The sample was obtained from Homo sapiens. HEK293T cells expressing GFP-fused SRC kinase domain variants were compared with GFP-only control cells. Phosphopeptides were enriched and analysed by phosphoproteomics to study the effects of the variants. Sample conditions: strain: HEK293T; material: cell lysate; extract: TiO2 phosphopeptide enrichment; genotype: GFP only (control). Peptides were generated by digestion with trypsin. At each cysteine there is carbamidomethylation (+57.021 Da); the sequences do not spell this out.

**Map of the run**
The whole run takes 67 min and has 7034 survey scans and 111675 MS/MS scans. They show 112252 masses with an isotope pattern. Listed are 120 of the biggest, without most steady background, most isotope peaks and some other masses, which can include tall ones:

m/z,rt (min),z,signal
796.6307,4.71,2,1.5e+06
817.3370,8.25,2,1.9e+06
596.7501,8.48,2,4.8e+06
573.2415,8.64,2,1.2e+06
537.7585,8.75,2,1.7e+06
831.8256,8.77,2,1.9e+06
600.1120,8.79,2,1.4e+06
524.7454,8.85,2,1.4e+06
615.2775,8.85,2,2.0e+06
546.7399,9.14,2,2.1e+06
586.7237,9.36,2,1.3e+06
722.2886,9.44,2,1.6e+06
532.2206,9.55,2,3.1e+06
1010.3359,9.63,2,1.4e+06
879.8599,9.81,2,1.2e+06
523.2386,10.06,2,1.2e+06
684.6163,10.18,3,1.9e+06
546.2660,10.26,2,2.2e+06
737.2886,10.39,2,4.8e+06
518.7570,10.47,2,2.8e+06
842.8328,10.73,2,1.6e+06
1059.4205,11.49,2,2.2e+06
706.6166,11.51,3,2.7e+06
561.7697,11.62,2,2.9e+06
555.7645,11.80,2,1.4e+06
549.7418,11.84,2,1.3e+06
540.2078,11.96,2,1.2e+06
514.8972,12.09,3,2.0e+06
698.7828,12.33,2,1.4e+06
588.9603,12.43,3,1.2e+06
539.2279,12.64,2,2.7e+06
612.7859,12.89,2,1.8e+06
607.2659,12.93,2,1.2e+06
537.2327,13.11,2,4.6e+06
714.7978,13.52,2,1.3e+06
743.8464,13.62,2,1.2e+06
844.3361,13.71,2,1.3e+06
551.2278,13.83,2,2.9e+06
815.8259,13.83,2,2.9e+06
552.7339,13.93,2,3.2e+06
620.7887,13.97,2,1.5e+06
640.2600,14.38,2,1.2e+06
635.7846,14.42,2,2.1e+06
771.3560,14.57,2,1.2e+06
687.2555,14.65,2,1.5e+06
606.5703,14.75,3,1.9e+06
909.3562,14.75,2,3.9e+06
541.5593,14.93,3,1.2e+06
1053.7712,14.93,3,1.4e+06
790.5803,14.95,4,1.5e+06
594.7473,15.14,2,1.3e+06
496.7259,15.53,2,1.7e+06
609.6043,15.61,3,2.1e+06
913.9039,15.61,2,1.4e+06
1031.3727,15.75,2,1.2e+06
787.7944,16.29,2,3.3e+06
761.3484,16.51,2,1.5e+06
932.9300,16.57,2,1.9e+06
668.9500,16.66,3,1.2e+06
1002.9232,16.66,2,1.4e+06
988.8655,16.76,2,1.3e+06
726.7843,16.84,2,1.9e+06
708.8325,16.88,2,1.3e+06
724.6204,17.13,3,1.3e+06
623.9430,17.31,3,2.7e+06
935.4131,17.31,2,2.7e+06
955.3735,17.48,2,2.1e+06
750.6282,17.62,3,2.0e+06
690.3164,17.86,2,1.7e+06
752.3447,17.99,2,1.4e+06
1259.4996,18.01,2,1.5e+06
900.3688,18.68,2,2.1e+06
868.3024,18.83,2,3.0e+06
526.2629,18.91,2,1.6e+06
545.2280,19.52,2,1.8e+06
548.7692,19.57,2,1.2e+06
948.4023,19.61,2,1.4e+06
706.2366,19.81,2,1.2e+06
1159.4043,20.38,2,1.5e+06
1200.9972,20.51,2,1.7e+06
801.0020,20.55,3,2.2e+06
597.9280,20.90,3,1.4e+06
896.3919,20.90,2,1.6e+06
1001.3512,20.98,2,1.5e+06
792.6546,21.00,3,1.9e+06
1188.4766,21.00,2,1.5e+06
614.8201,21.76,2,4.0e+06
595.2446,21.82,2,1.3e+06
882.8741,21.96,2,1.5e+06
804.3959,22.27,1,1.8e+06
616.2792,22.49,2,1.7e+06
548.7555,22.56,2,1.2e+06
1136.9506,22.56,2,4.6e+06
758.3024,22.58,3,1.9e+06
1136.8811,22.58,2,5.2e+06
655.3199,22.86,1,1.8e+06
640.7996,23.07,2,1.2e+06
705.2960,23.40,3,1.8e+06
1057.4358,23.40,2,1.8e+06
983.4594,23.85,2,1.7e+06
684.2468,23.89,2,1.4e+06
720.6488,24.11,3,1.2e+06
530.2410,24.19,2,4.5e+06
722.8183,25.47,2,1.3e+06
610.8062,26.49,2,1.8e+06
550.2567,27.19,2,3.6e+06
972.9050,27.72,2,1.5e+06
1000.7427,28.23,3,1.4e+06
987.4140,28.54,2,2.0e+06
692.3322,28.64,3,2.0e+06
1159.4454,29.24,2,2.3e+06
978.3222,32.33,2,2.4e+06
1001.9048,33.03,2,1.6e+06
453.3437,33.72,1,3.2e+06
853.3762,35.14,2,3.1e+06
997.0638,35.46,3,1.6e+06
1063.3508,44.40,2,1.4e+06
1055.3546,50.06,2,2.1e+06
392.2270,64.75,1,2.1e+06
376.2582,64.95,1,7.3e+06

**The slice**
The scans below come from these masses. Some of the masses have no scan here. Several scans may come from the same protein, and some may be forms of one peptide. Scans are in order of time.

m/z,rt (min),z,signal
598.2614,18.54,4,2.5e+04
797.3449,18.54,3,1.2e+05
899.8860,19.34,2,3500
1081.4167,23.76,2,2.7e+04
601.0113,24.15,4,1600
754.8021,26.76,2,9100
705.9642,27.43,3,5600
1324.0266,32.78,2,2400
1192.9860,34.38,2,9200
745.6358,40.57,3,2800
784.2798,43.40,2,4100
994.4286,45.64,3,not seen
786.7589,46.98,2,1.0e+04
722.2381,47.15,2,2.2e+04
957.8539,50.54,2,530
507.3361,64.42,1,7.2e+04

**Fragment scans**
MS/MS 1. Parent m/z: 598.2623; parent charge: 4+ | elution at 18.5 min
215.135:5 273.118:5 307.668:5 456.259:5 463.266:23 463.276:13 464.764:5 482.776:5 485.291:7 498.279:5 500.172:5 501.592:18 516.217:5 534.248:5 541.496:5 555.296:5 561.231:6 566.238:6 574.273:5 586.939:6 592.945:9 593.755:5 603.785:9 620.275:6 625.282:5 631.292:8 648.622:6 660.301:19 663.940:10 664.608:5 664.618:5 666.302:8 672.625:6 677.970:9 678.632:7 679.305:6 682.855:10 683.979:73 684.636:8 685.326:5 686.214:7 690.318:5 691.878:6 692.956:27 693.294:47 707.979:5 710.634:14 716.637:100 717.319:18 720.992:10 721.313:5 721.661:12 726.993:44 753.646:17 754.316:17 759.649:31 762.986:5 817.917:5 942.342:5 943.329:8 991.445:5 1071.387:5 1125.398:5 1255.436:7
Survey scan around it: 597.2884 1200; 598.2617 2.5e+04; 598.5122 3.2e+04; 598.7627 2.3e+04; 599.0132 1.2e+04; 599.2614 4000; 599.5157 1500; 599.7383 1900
Matched peaks: 307.668 -> y5++; 463.266 -> y8++; 485.291 -> y4; 593.755 -> p-H2O++++; 603.785 -> y10++; 663.940 -> y16+++; 682.855 -> y12-H3PO4++; 692.956 -> y17+++; 693.294 -> y17+++ 13C; 716.637 -> y18+++; 759.649 -> y19+++
Candidate: LEASDCDHQQNS[+79.9663]PTLERPGR (confidence 90%)
Protein: Nicotinamide/nicotinic acid mononucleotide adenylyltransferase 1 (NMNAT1, Q9HAN9)

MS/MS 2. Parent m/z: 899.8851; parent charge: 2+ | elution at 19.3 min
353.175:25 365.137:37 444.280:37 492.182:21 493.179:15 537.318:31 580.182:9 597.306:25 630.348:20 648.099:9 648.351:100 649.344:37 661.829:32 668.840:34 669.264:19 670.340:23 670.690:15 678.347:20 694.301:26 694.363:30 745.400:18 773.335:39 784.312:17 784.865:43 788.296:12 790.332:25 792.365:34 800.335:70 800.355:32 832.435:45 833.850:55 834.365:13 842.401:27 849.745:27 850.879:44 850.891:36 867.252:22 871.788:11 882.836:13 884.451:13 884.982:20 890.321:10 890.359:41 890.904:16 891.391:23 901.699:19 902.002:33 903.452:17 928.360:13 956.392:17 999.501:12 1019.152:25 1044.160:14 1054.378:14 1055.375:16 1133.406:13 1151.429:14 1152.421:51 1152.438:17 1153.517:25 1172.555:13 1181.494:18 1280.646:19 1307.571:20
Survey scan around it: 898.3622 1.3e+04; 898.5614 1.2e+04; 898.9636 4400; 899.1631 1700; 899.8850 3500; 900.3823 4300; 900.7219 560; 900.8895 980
Matched peaks: 492.182 -> y4; 630.348 -> b6-H2O; 648.351 -> b6; 745.400 -> b7; 784.865 -> b15-H3PO4++; 800.335 -> y7; 832.435 -> b8; 833.850 -> b15++; 850.891 -> p-H3PO4++; 956.392 -> y9-H3PO4; 1054.378 -> y9; 1055.375 -> y9 13C; 1133.406 -> y10-H2O; 1151.429 -> y10; 1152.438 -> y10 13C; 1181.494 -> y11-H3PO4; 1307.571 -> b12
Candidate: AHPLTQPSS[+79.9663]PPNQCAN (confidence 75%)
Protein: Methylcytosine dioxygenase TET1 (TET1, Q8NFU7), if the peptide is right

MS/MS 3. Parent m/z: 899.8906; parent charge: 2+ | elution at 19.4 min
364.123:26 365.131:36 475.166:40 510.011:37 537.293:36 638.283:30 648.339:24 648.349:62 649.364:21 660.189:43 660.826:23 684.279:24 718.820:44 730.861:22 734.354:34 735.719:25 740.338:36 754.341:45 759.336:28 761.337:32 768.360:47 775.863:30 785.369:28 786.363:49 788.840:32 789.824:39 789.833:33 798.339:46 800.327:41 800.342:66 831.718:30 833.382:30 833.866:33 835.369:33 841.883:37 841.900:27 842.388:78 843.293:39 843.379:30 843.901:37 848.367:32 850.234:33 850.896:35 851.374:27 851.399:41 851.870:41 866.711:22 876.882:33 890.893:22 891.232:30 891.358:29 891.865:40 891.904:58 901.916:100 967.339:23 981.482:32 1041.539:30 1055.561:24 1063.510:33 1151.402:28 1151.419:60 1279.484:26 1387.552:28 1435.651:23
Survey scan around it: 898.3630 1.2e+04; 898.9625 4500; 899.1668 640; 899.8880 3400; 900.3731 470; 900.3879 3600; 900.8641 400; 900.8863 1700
Matched peaks: 364.123 -> y3; 475.166 -> y4-NH3; 648.349 -> b6; 789.824 -> b14-NH3++; 798.339 -> b14++; 800.342 -> y7; 833.866 -> b15++; 850.896 -> p-H3PO4++; 851.399 -> p-H3PO4++ 13C; 890.893 -> p-H2O++; 891.358 -> p-NH3++; 891.865 -> p-NH3++ 13C; 967.339 -> y8; 1151.419 -> y10; 1279.484 -> y11; 1435.651 -> b13
Candidate: AHPLTQPSS[+79.9663]PPNQCAN (confidence 55%) / AHPLTQPS[+79.9663]SPPNQCAN (confidence 5%)
These differ only in where the modification sits.
Protein: Methylcytosine dioxygenase TET1 (TET1, Q8NFU7), if the peptide is right

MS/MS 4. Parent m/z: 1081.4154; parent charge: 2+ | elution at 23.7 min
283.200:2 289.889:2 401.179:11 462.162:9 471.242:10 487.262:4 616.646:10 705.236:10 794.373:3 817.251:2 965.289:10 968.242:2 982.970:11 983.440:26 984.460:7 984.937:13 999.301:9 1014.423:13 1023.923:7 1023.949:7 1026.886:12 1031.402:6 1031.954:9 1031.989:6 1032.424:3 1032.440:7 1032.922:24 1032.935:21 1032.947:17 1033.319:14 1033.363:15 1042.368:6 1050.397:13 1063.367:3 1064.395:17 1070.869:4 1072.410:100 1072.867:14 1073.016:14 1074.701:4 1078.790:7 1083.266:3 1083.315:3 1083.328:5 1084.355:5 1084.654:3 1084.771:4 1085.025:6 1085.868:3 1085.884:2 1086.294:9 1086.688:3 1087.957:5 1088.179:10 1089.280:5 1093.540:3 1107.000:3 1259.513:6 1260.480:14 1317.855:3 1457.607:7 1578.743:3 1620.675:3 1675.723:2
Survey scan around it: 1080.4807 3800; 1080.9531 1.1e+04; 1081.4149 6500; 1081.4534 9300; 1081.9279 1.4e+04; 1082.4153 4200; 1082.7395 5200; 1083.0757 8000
Matched peaks: 401.179 -> b3; 705.236 -> b5; 1032.424 -> p-H3PO4++; 1072.410 -> p-H2O++; 1259.513 -> y10; 1457.607 -> y12
Candidate: ERDHS[+79.9663]PTPSVFNS[+79.9663]DEER (confidence 35%) / ERDHS[+79.9663]PTPS[+79.9663]VFNSDEER (confidence 10%) / ERDHS[+79.9663]PT[+79.9663]PSVFNSDEER (confidence 10%)
These differ only in where the modification sits.
Protein: Pre-mRNA 3'-end-processing factor FIP1 (FIP1L1, Q6UN15), if the peptide is right

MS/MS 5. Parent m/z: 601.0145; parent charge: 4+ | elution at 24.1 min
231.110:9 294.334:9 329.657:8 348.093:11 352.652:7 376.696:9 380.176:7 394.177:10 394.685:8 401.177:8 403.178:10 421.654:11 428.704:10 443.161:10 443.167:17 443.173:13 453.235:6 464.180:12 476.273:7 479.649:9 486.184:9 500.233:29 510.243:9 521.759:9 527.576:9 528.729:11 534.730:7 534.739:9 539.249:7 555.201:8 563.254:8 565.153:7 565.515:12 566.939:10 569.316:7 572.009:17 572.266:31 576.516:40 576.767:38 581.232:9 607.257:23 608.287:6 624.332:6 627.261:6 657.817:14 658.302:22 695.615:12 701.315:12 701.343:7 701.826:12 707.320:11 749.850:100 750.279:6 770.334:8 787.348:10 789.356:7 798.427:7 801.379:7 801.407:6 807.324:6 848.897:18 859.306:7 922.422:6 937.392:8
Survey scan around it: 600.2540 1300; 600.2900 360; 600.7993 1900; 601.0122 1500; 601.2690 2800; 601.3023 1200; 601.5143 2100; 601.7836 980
Matched peaks: 401.177 -> b3; 403.178 -> b7-H3PO4++; 443.167 -> b7-H2O++; 476.273 -> y3-H2O; 500.233 -> y12+++; 534.739 -> y8++; 576.516 -> p-H3PO4++++; 576.767 -> p-H3PO4++++ 13C; 607.257 -> b5-H3PO4; 657.817 -> y10++; 701.315 -> y11++; 749.850 -> y12++; 848.897 -> y14++; 937.392 -> y7-NH3
Candidate: ERDHS[+79.9663]PTPSVFNSDEERYR (confidence 85%)
Protein: Pre-mRNA 3'-end-processing factor FIP1 (FIP1L1, Q6UN15)

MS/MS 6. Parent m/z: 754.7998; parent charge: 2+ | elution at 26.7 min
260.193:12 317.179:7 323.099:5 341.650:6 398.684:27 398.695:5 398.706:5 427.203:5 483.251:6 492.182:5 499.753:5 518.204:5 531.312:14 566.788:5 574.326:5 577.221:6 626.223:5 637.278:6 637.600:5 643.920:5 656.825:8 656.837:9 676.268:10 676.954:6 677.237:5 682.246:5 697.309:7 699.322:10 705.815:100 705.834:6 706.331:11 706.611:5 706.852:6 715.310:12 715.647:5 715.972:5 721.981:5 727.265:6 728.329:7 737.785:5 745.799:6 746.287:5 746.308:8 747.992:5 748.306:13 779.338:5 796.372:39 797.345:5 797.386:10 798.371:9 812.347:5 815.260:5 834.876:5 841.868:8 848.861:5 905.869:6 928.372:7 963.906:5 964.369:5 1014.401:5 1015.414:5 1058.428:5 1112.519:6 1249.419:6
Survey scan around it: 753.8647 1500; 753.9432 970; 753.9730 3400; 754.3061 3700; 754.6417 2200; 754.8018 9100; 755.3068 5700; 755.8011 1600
Matched peaks: 260.193 -> y2; 483.251 -> b5-H3PO4; 531.312 -> y5; 705.815 -> p-H3PO4++; 745.799 -> p-H2O++; 746.287 -> p-NH3++; 928.372 -> y8; 1249.419 -> b11
Candidate: GKDS[+79.9663]LS[+79.9663]DDGVDLK (confidence 90%)
Protein: Tyrosine-protein kinase Lyn (LYN, P07948)

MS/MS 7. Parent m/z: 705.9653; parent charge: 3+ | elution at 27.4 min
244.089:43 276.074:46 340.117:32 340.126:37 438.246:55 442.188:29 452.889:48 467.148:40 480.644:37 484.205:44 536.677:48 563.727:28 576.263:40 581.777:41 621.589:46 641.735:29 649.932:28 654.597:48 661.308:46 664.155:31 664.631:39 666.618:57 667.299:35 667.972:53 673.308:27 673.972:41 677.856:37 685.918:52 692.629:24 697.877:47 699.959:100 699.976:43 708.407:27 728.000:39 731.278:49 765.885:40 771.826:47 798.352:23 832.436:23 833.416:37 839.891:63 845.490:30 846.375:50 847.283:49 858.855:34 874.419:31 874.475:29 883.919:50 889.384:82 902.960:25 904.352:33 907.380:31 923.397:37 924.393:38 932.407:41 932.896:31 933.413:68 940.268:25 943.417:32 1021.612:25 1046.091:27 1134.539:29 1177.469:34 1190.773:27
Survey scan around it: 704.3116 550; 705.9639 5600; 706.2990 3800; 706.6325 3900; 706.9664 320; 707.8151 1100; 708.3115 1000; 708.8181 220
Matched peaks: 340.126 -> b3; 576.263 -> b11-H3PO4++; 673.308 -> p-H3PO4+++; 699.959 -> p-H2O+++; 839.891 -> y14-H3PO4++; 923.397 -> y15-H2O++; 932.407 -> y15++
Candidate: DHSPT[+79.9663]PSVFNSDEERYR (confidence 30%) / DHSPTPSVFNS[+79.9663]DEERYR (confidence 15%) / DHSPTPS[+79.9663]VFNSDEERYR (confidence 10%)
These differ only in where the modification sits.
Protein: Pre-mRNA 3'-end-processing factor FIP1 (FIP1L1, Q6UN15), if the peptide is right

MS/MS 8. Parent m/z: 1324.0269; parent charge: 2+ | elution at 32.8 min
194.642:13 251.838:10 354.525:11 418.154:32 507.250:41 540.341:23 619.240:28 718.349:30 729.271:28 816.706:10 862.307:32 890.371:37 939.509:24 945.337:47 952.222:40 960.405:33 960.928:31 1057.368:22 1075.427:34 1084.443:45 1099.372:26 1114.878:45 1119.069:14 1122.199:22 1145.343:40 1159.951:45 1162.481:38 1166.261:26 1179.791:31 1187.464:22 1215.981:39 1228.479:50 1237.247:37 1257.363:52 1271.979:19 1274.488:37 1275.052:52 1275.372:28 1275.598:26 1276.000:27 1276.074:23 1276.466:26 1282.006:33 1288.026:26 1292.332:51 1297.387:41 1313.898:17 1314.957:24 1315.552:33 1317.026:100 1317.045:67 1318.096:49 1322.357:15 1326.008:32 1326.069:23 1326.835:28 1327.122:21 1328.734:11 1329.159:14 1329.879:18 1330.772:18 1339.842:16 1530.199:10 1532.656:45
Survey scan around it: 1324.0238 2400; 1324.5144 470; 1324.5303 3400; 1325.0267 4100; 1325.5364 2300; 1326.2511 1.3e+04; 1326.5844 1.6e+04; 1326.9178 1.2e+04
Matched peaks: 418.154 -> b4; 507.250 -> y5; 718.349 -> y8; 729.271 -> b7-H2O; 862.307 -> b8; 945.337 -> b9-H2O; 1187.464 -> b11-H2O; 1228.479 -> y12; 1275.052 -> p-H3PO4++; 1532.656 -> b14
Candidate: NSTDAEEDTEIVDLDS[+79.9663]DGPGTSSGR (confidence 85%)
Protein: Bromodomain and WD repeat-containing protein 3 (BRWD3, Q6RI45)

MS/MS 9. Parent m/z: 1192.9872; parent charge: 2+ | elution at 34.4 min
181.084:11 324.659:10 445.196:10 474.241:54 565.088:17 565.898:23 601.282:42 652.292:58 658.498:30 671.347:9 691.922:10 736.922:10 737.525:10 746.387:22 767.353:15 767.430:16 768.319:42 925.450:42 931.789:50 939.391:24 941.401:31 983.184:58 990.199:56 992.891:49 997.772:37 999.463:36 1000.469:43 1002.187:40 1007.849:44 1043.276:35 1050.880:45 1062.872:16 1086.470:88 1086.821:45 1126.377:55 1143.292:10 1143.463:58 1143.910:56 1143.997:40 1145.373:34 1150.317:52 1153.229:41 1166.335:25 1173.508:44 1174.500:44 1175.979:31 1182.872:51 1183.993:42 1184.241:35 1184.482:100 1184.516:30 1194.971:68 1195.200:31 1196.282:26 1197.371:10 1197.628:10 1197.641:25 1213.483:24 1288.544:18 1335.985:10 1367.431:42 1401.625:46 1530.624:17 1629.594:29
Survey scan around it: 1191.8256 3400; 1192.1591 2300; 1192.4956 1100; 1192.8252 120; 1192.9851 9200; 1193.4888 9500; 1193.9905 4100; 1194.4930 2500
Matched peaks: 445.196 -> int(ESLD); 652.292 -> y6; 939.391 -> y9; 999.463 -> b10-H3PO4; 1000.469 -> b10-H3PO4 13C; 1086.470 -> y10; 1143.997 -> p-H3PO4++; 1173.508 -> y11; 1183.993 -> p-H2O++; 1184.482 -> p-NH3++; 1288.544 -> y12; 1401.625 -> y13
Candidate: S[+79.9663]ALEAESESLDSFTADSDSTSR (confidence 35%) / SALEAES[+79.9663]ESLDSFTADSDSTSR (confidence 30%) / SALEAESES[+79.9663]LDSFTADSDSTSR (confidence 25%)
These differ only in where the modification sits.
Protein: Synaptotagmin-like protein 4 (SYTL4, Q96C24)

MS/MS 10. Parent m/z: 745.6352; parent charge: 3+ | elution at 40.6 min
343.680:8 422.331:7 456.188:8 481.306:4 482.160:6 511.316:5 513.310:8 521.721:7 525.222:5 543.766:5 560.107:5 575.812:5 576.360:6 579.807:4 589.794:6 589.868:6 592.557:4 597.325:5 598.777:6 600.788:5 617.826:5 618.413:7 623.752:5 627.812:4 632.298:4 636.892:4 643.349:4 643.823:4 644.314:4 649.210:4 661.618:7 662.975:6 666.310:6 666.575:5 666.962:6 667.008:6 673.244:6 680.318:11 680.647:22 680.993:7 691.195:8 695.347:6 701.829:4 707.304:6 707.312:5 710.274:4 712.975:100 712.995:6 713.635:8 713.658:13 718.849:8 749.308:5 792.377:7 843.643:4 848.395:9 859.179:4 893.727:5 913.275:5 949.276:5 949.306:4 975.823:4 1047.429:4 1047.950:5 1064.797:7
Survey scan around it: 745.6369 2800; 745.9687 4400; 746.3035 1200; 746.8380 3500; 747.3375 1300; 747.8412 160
Matched peaks: 343.680 -> y7++; 456.188 -> b4-H3PO4; 643.823 -> y11++; 712.975 -> p-H3PO4+++; 792.377 -> y14-H3PO4++; 949.276 -> b7
Candidate: AS[+79.9663]WES[+79.9663]LDEEWRAPQAGSR (confidence 35%) / AS[+79.9663]WESLDEEWRAPQAGS[+79.9663]R (confidence 25%)
These differ only in where the modification sits.
Protein: Cdc42 effector protein 1 (CDC42EP1, Q00587), if the peptide is right

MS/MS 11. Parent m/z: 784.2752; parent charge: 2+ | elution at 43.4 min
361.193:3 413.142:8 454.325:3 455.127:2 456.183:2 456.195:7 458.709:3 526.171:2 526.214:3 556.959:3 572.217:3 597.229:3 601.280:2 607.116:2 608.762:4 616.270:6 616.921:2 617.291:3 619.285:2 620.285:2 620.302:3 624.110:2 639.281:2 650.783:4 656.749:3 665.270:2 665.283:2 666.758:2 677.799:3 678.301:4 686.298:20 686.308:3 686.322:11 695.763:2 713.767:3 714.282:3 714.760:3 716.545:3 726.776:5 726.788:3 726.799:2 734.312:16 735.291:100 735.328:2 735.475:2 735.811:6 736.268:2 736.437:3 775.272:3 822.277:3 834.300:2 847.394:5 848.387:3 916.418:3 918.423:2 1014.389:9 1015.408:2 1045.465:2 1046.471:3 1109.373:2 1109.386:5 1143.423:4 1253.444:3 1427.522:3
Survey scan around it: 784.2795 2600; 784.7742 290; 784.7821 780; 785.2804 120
Matched peaks: 361.193 -> y2; 456.183 -> b4-H3PO4; 458.709 -> y7-H3PO4++; 572.217 -> y8++; 601.280 -> y4-H2O; 616.270 -> y9-H3PO4++; 619.285 -> y4; 656.749 -> y9-NH3++; 665.270 -> y9++; 734.312 -> y5; 735.291 -> p-H3PO4++; 736.268 -> b6-H3PO4; 775.272 -> p-H2O++; 847.394 -> y6; 916.418 -> y7-H3PO4; 1014.389 -> y7; 1045.465 -> y8-H3PO4; 1109.386 -> b9-H3PO4; 1143.423 -> y8
Candidate: AS[+79.9663]WES[+79.9663]LDEEWR (confidence 90%)
Protein: Cdc42 effector protein 1 (CDC42EP1, Q00587)

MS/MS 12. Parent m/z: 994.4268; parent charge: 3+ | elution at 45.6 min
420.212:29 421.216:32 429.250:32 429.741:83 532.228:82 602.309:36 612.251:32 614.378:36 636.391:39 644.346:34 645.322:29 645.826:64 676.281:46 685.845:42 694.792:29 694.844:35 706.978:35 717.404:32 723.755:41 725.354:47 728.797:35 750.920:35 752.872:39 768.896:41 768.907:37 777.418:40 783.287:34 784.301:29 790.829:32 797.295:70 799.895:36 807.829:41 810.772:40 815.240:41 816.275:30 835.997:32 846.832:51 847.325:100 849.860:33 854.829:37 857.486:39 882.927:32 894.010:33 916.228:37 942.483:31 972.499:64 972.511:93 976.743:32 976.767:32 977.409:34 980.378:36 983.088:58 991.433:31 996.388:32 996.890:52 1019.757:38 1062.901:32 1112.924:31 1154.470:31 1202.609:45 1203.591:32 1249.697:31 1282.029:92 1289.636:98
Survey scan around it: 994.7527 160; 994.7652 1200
Matched peaks: 429.250 -> y8++; 645.322 -> y12++; 685.845 -> y13-H2O++; 857.486 -> y8; 882.927 -> y16++; 972.511 -> y9; 1202.609 -> y11; 1289.636 -> y12
Candidate: TVLY[+79.9663]NDDSDNDNFVSTEDPLNLGTSR (confidence 70%) / TVLYNDDS[+79.9663]DNDNFVSTEDPLNLGTSR (confidence 10%) / T[+79.9663]VLYNDDSDNDNFVSTEDPLNLGTSR (confidence 10%)
These differ only in where the modification sits.
Protein: Bromodomain and WD repeat-containing protein 3 (BRWD3, Q6RI45)

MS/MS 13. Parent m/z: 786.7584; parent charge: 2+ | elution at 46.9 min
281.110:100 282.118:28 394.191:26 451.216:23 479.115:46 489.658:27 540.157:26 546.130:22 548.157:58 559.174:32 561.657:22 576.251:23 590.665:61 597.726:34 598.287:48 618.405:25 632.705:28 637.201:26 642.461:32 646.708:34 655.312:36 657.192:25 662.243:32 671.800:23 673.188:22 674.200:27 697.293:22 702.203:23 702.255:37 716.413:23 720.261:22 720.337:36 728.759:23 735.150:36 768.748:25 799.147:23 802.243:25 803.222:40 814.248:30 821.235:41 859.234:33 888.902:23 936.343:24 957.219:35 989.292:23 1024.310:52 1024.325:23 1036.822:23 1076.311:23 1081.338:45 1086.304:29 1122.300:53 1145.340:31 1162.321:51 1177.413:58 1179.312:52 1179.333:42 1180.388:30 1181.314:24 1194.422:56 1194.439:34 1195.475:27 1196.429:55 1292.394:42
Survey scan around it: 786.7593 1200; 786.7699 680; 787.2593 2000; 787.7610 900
Matched peaks: 281.110 -> y2; 394.191 -> y3; 451.216 -> y4; 598.287 -> y5; 655.312 -> y6; 673.188 -> b6-H3PO4; 957.219 -> b8-H2O; 1024.325 -> b9-H3PO4; 1081.338 -> b10-H3PO4; 1122.300 -> b9; 1179.312 -> b10; 1194.422 -> b11-H3PO4; 1292.394 -> b11
Candidate: EES[+79.9663]DDDM[+15.9949]GFGLFD (confidence 99%)
Protein: Large ribosomal subunit protein P2 (RPLP2, P05387) (or a close relative)

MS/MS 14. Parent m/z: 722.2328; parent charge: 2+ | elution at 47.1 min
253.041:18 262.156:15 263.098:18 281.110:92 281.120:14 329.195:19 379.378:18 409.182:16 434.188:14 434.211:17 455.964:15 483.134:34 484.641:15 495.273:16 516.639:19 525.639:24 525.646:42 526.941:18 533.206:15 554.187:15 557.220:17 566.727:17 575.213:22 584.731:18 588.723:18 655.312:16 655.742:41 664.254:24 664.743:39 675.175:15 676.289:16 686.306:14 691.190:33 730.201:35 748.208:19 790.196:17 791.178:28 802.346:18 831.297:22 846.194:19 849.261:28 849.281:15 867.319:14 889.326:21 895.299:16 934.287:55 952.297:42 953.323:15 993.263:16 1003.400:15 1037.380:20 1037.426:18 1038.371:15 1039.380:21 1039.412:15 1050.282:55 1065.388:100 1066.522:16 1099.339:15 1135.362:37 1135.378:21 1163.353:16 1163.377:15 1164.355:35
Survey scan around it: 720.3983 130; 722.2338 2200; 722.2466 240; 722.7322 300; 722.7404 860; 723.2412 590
Against scan 13, this peptide measures about 129.05 Da lighter. The peaks in common include that scan's y2 and y6. Moved by the same mass: scan 13's b9 to 993.263 (b8 here), b10 to 1050.282 (b9 here), b11 to 1163.353 (b10 here).
Matched peaks: 263.098 -> y2-H2O; 281.110 -> y2; 655.312 -> y6; 691.190 -> b6-H3PO4; 748.208 -> b7-H3PO4; 802.346 -> y7; 846.194 -> b7; 895.299 -> b8-H3PO4; 952.297 -> b9-H3PO4; 993.263 -> b8; 1050.282 -> b9; 1065.388 -> b10-H3PO4; 1135.378 -> a10; 1163.353 -> b10
Candidate: ES[+79.9663]DDDM[+15.9949]GFGLFD (confidence 99%)
Protein: Large ribosomal subunit protein P2 (RPLP2, P05387) (or a close relative)

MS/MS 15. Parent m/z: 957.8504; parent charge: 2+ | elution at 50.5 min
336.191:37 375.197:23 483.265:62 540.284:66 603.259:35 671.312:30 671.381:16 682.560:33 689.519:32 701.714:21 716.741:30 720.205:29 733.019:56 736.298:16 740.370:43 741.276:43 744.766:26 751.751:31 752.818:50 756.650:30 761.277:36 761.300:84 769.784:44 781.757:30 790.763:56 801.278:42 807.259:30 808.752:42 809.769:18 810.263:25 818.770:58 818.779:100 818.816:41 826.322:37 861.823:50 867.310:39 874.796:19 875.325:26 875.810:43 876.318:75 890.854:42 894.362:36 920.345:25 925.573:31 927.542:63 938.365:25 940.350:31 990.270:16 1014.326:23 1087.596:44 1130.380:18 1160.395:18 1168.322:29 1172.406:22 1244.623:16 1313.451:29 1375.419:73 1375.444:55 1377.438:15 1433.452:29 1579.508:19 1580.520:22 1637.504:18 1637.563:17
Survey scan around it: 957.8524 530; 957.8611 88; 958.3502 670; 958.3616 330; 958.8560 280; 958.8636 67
Matched peaks: 336.191 -> y3; 483.265 -> y4; 540.284 -> y5; 603.259 -> b5; 671.312 -> y6; 716.741 -> b12++; 741.276 -> b13-H3PO4++; 769.784 -> b14-H3PO4++; 781.757 -> b13-NH3++; 809.769 -> b14-H2O++; 810.263 -> b14-NH3++; 818.770 -> b14++; 826.322 -> b15-H3PO4++; 875.325 -> b15++; 1014.326 -> b8; 1375.419 -> b11; 1579.508 -> b13; 1580.520 -> b13 13C
Candidate: KEESEES[+79.9663]DDDMGFGLF (confidence 85%) / KEES[+79.9663]EESDDDMGFGLF (confidence 10%)
These differ only in where the modification sits.
Protein: Large ribosomal subunit protein P2 (RPLP2, P05387) (or a close relative)

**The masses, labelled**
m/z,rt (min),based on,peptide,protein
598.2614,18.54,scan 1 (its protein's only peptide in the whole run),LEASDCDHQQNS[+79.9663]PTLERPGR,NMNAT1 (rests on one peptide)
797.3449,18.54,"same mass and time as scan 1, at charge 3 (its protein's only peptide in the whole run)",LEASDCDHQQNS[+79.9663]PTLERPGR,NMNAT1 (rests on one peptide)
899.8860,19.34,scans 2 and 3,AHPLTQPSS[+79.9663]PPNQCAN (uncertain),"TET1, if the peptide is right"
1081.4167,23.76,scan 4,ERDHS[+79.9663]PTPSVFNS[+79.9663]DEER (only a guess),"FIP1L1, if the peptide is right"
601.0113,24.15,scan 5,ERDHS[+79.9663]PTPSVFNSDEERYR,FIP1L1
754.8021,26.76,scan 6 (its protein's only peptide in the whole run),GKDS[+79.9663]LS[+79.9663]DDGVDLK,LYN (rests on one peptide)
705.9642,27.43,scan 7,DHSPT[+79.9663]PSVFNSDEERYR (only a guess),"FIP1L1, if the peptide is right"
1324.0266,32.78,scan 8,NSTDAEEDTEIVDLDS[+79.9663]DGPGTSSGR,BRWD3
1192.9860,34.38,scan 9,S[+79.9663]ALEAESESLDSFTADSDSTSR (site uncertain),SYTL4
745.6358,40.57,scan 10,AS[+79.9663]WES[+79.9663]LDEEWRAPQAGSR (only a guess),"CDC42EP1, if the peptide is right"
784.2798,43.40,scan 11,AS[+79.9663]WES[+79.9663]LDEEWR,CDC42EP1
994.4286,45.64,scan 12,TVLY[+79.9663]NDDSDNDNFVSTEDPLNLGTSR (site uncertain),BRWD3
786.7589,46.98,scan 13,EES[+79.9663]DDDM[+15.9949]GFGLFD,RPLP2 (or a close relative)
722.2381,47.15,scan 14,ES[+79.9663]DDDM[+15.9949]GFGLFD,RPLP2 (or a close relative)
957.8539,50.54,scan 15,KEESEES[+79.9663]DDDMGFGLF (site uncertain),RPLP2 (or a close relative)
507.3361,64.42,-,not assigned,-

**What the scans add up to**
- Scans 8 and 12: 2 peptides of Bromodomain and WD repeat-containing protein 3 (BRWD3, Q6RI45). These scans cover residues 1263-1287 and 1756-1781 of its 1802 residues.
- Scans 13, 14 and 15: 3 peptides of Large ribosomal subunit protein P2 (RPLP2, P05387). These scans cover residues 99-115 of its 115 residues. Each could also come from a close relative.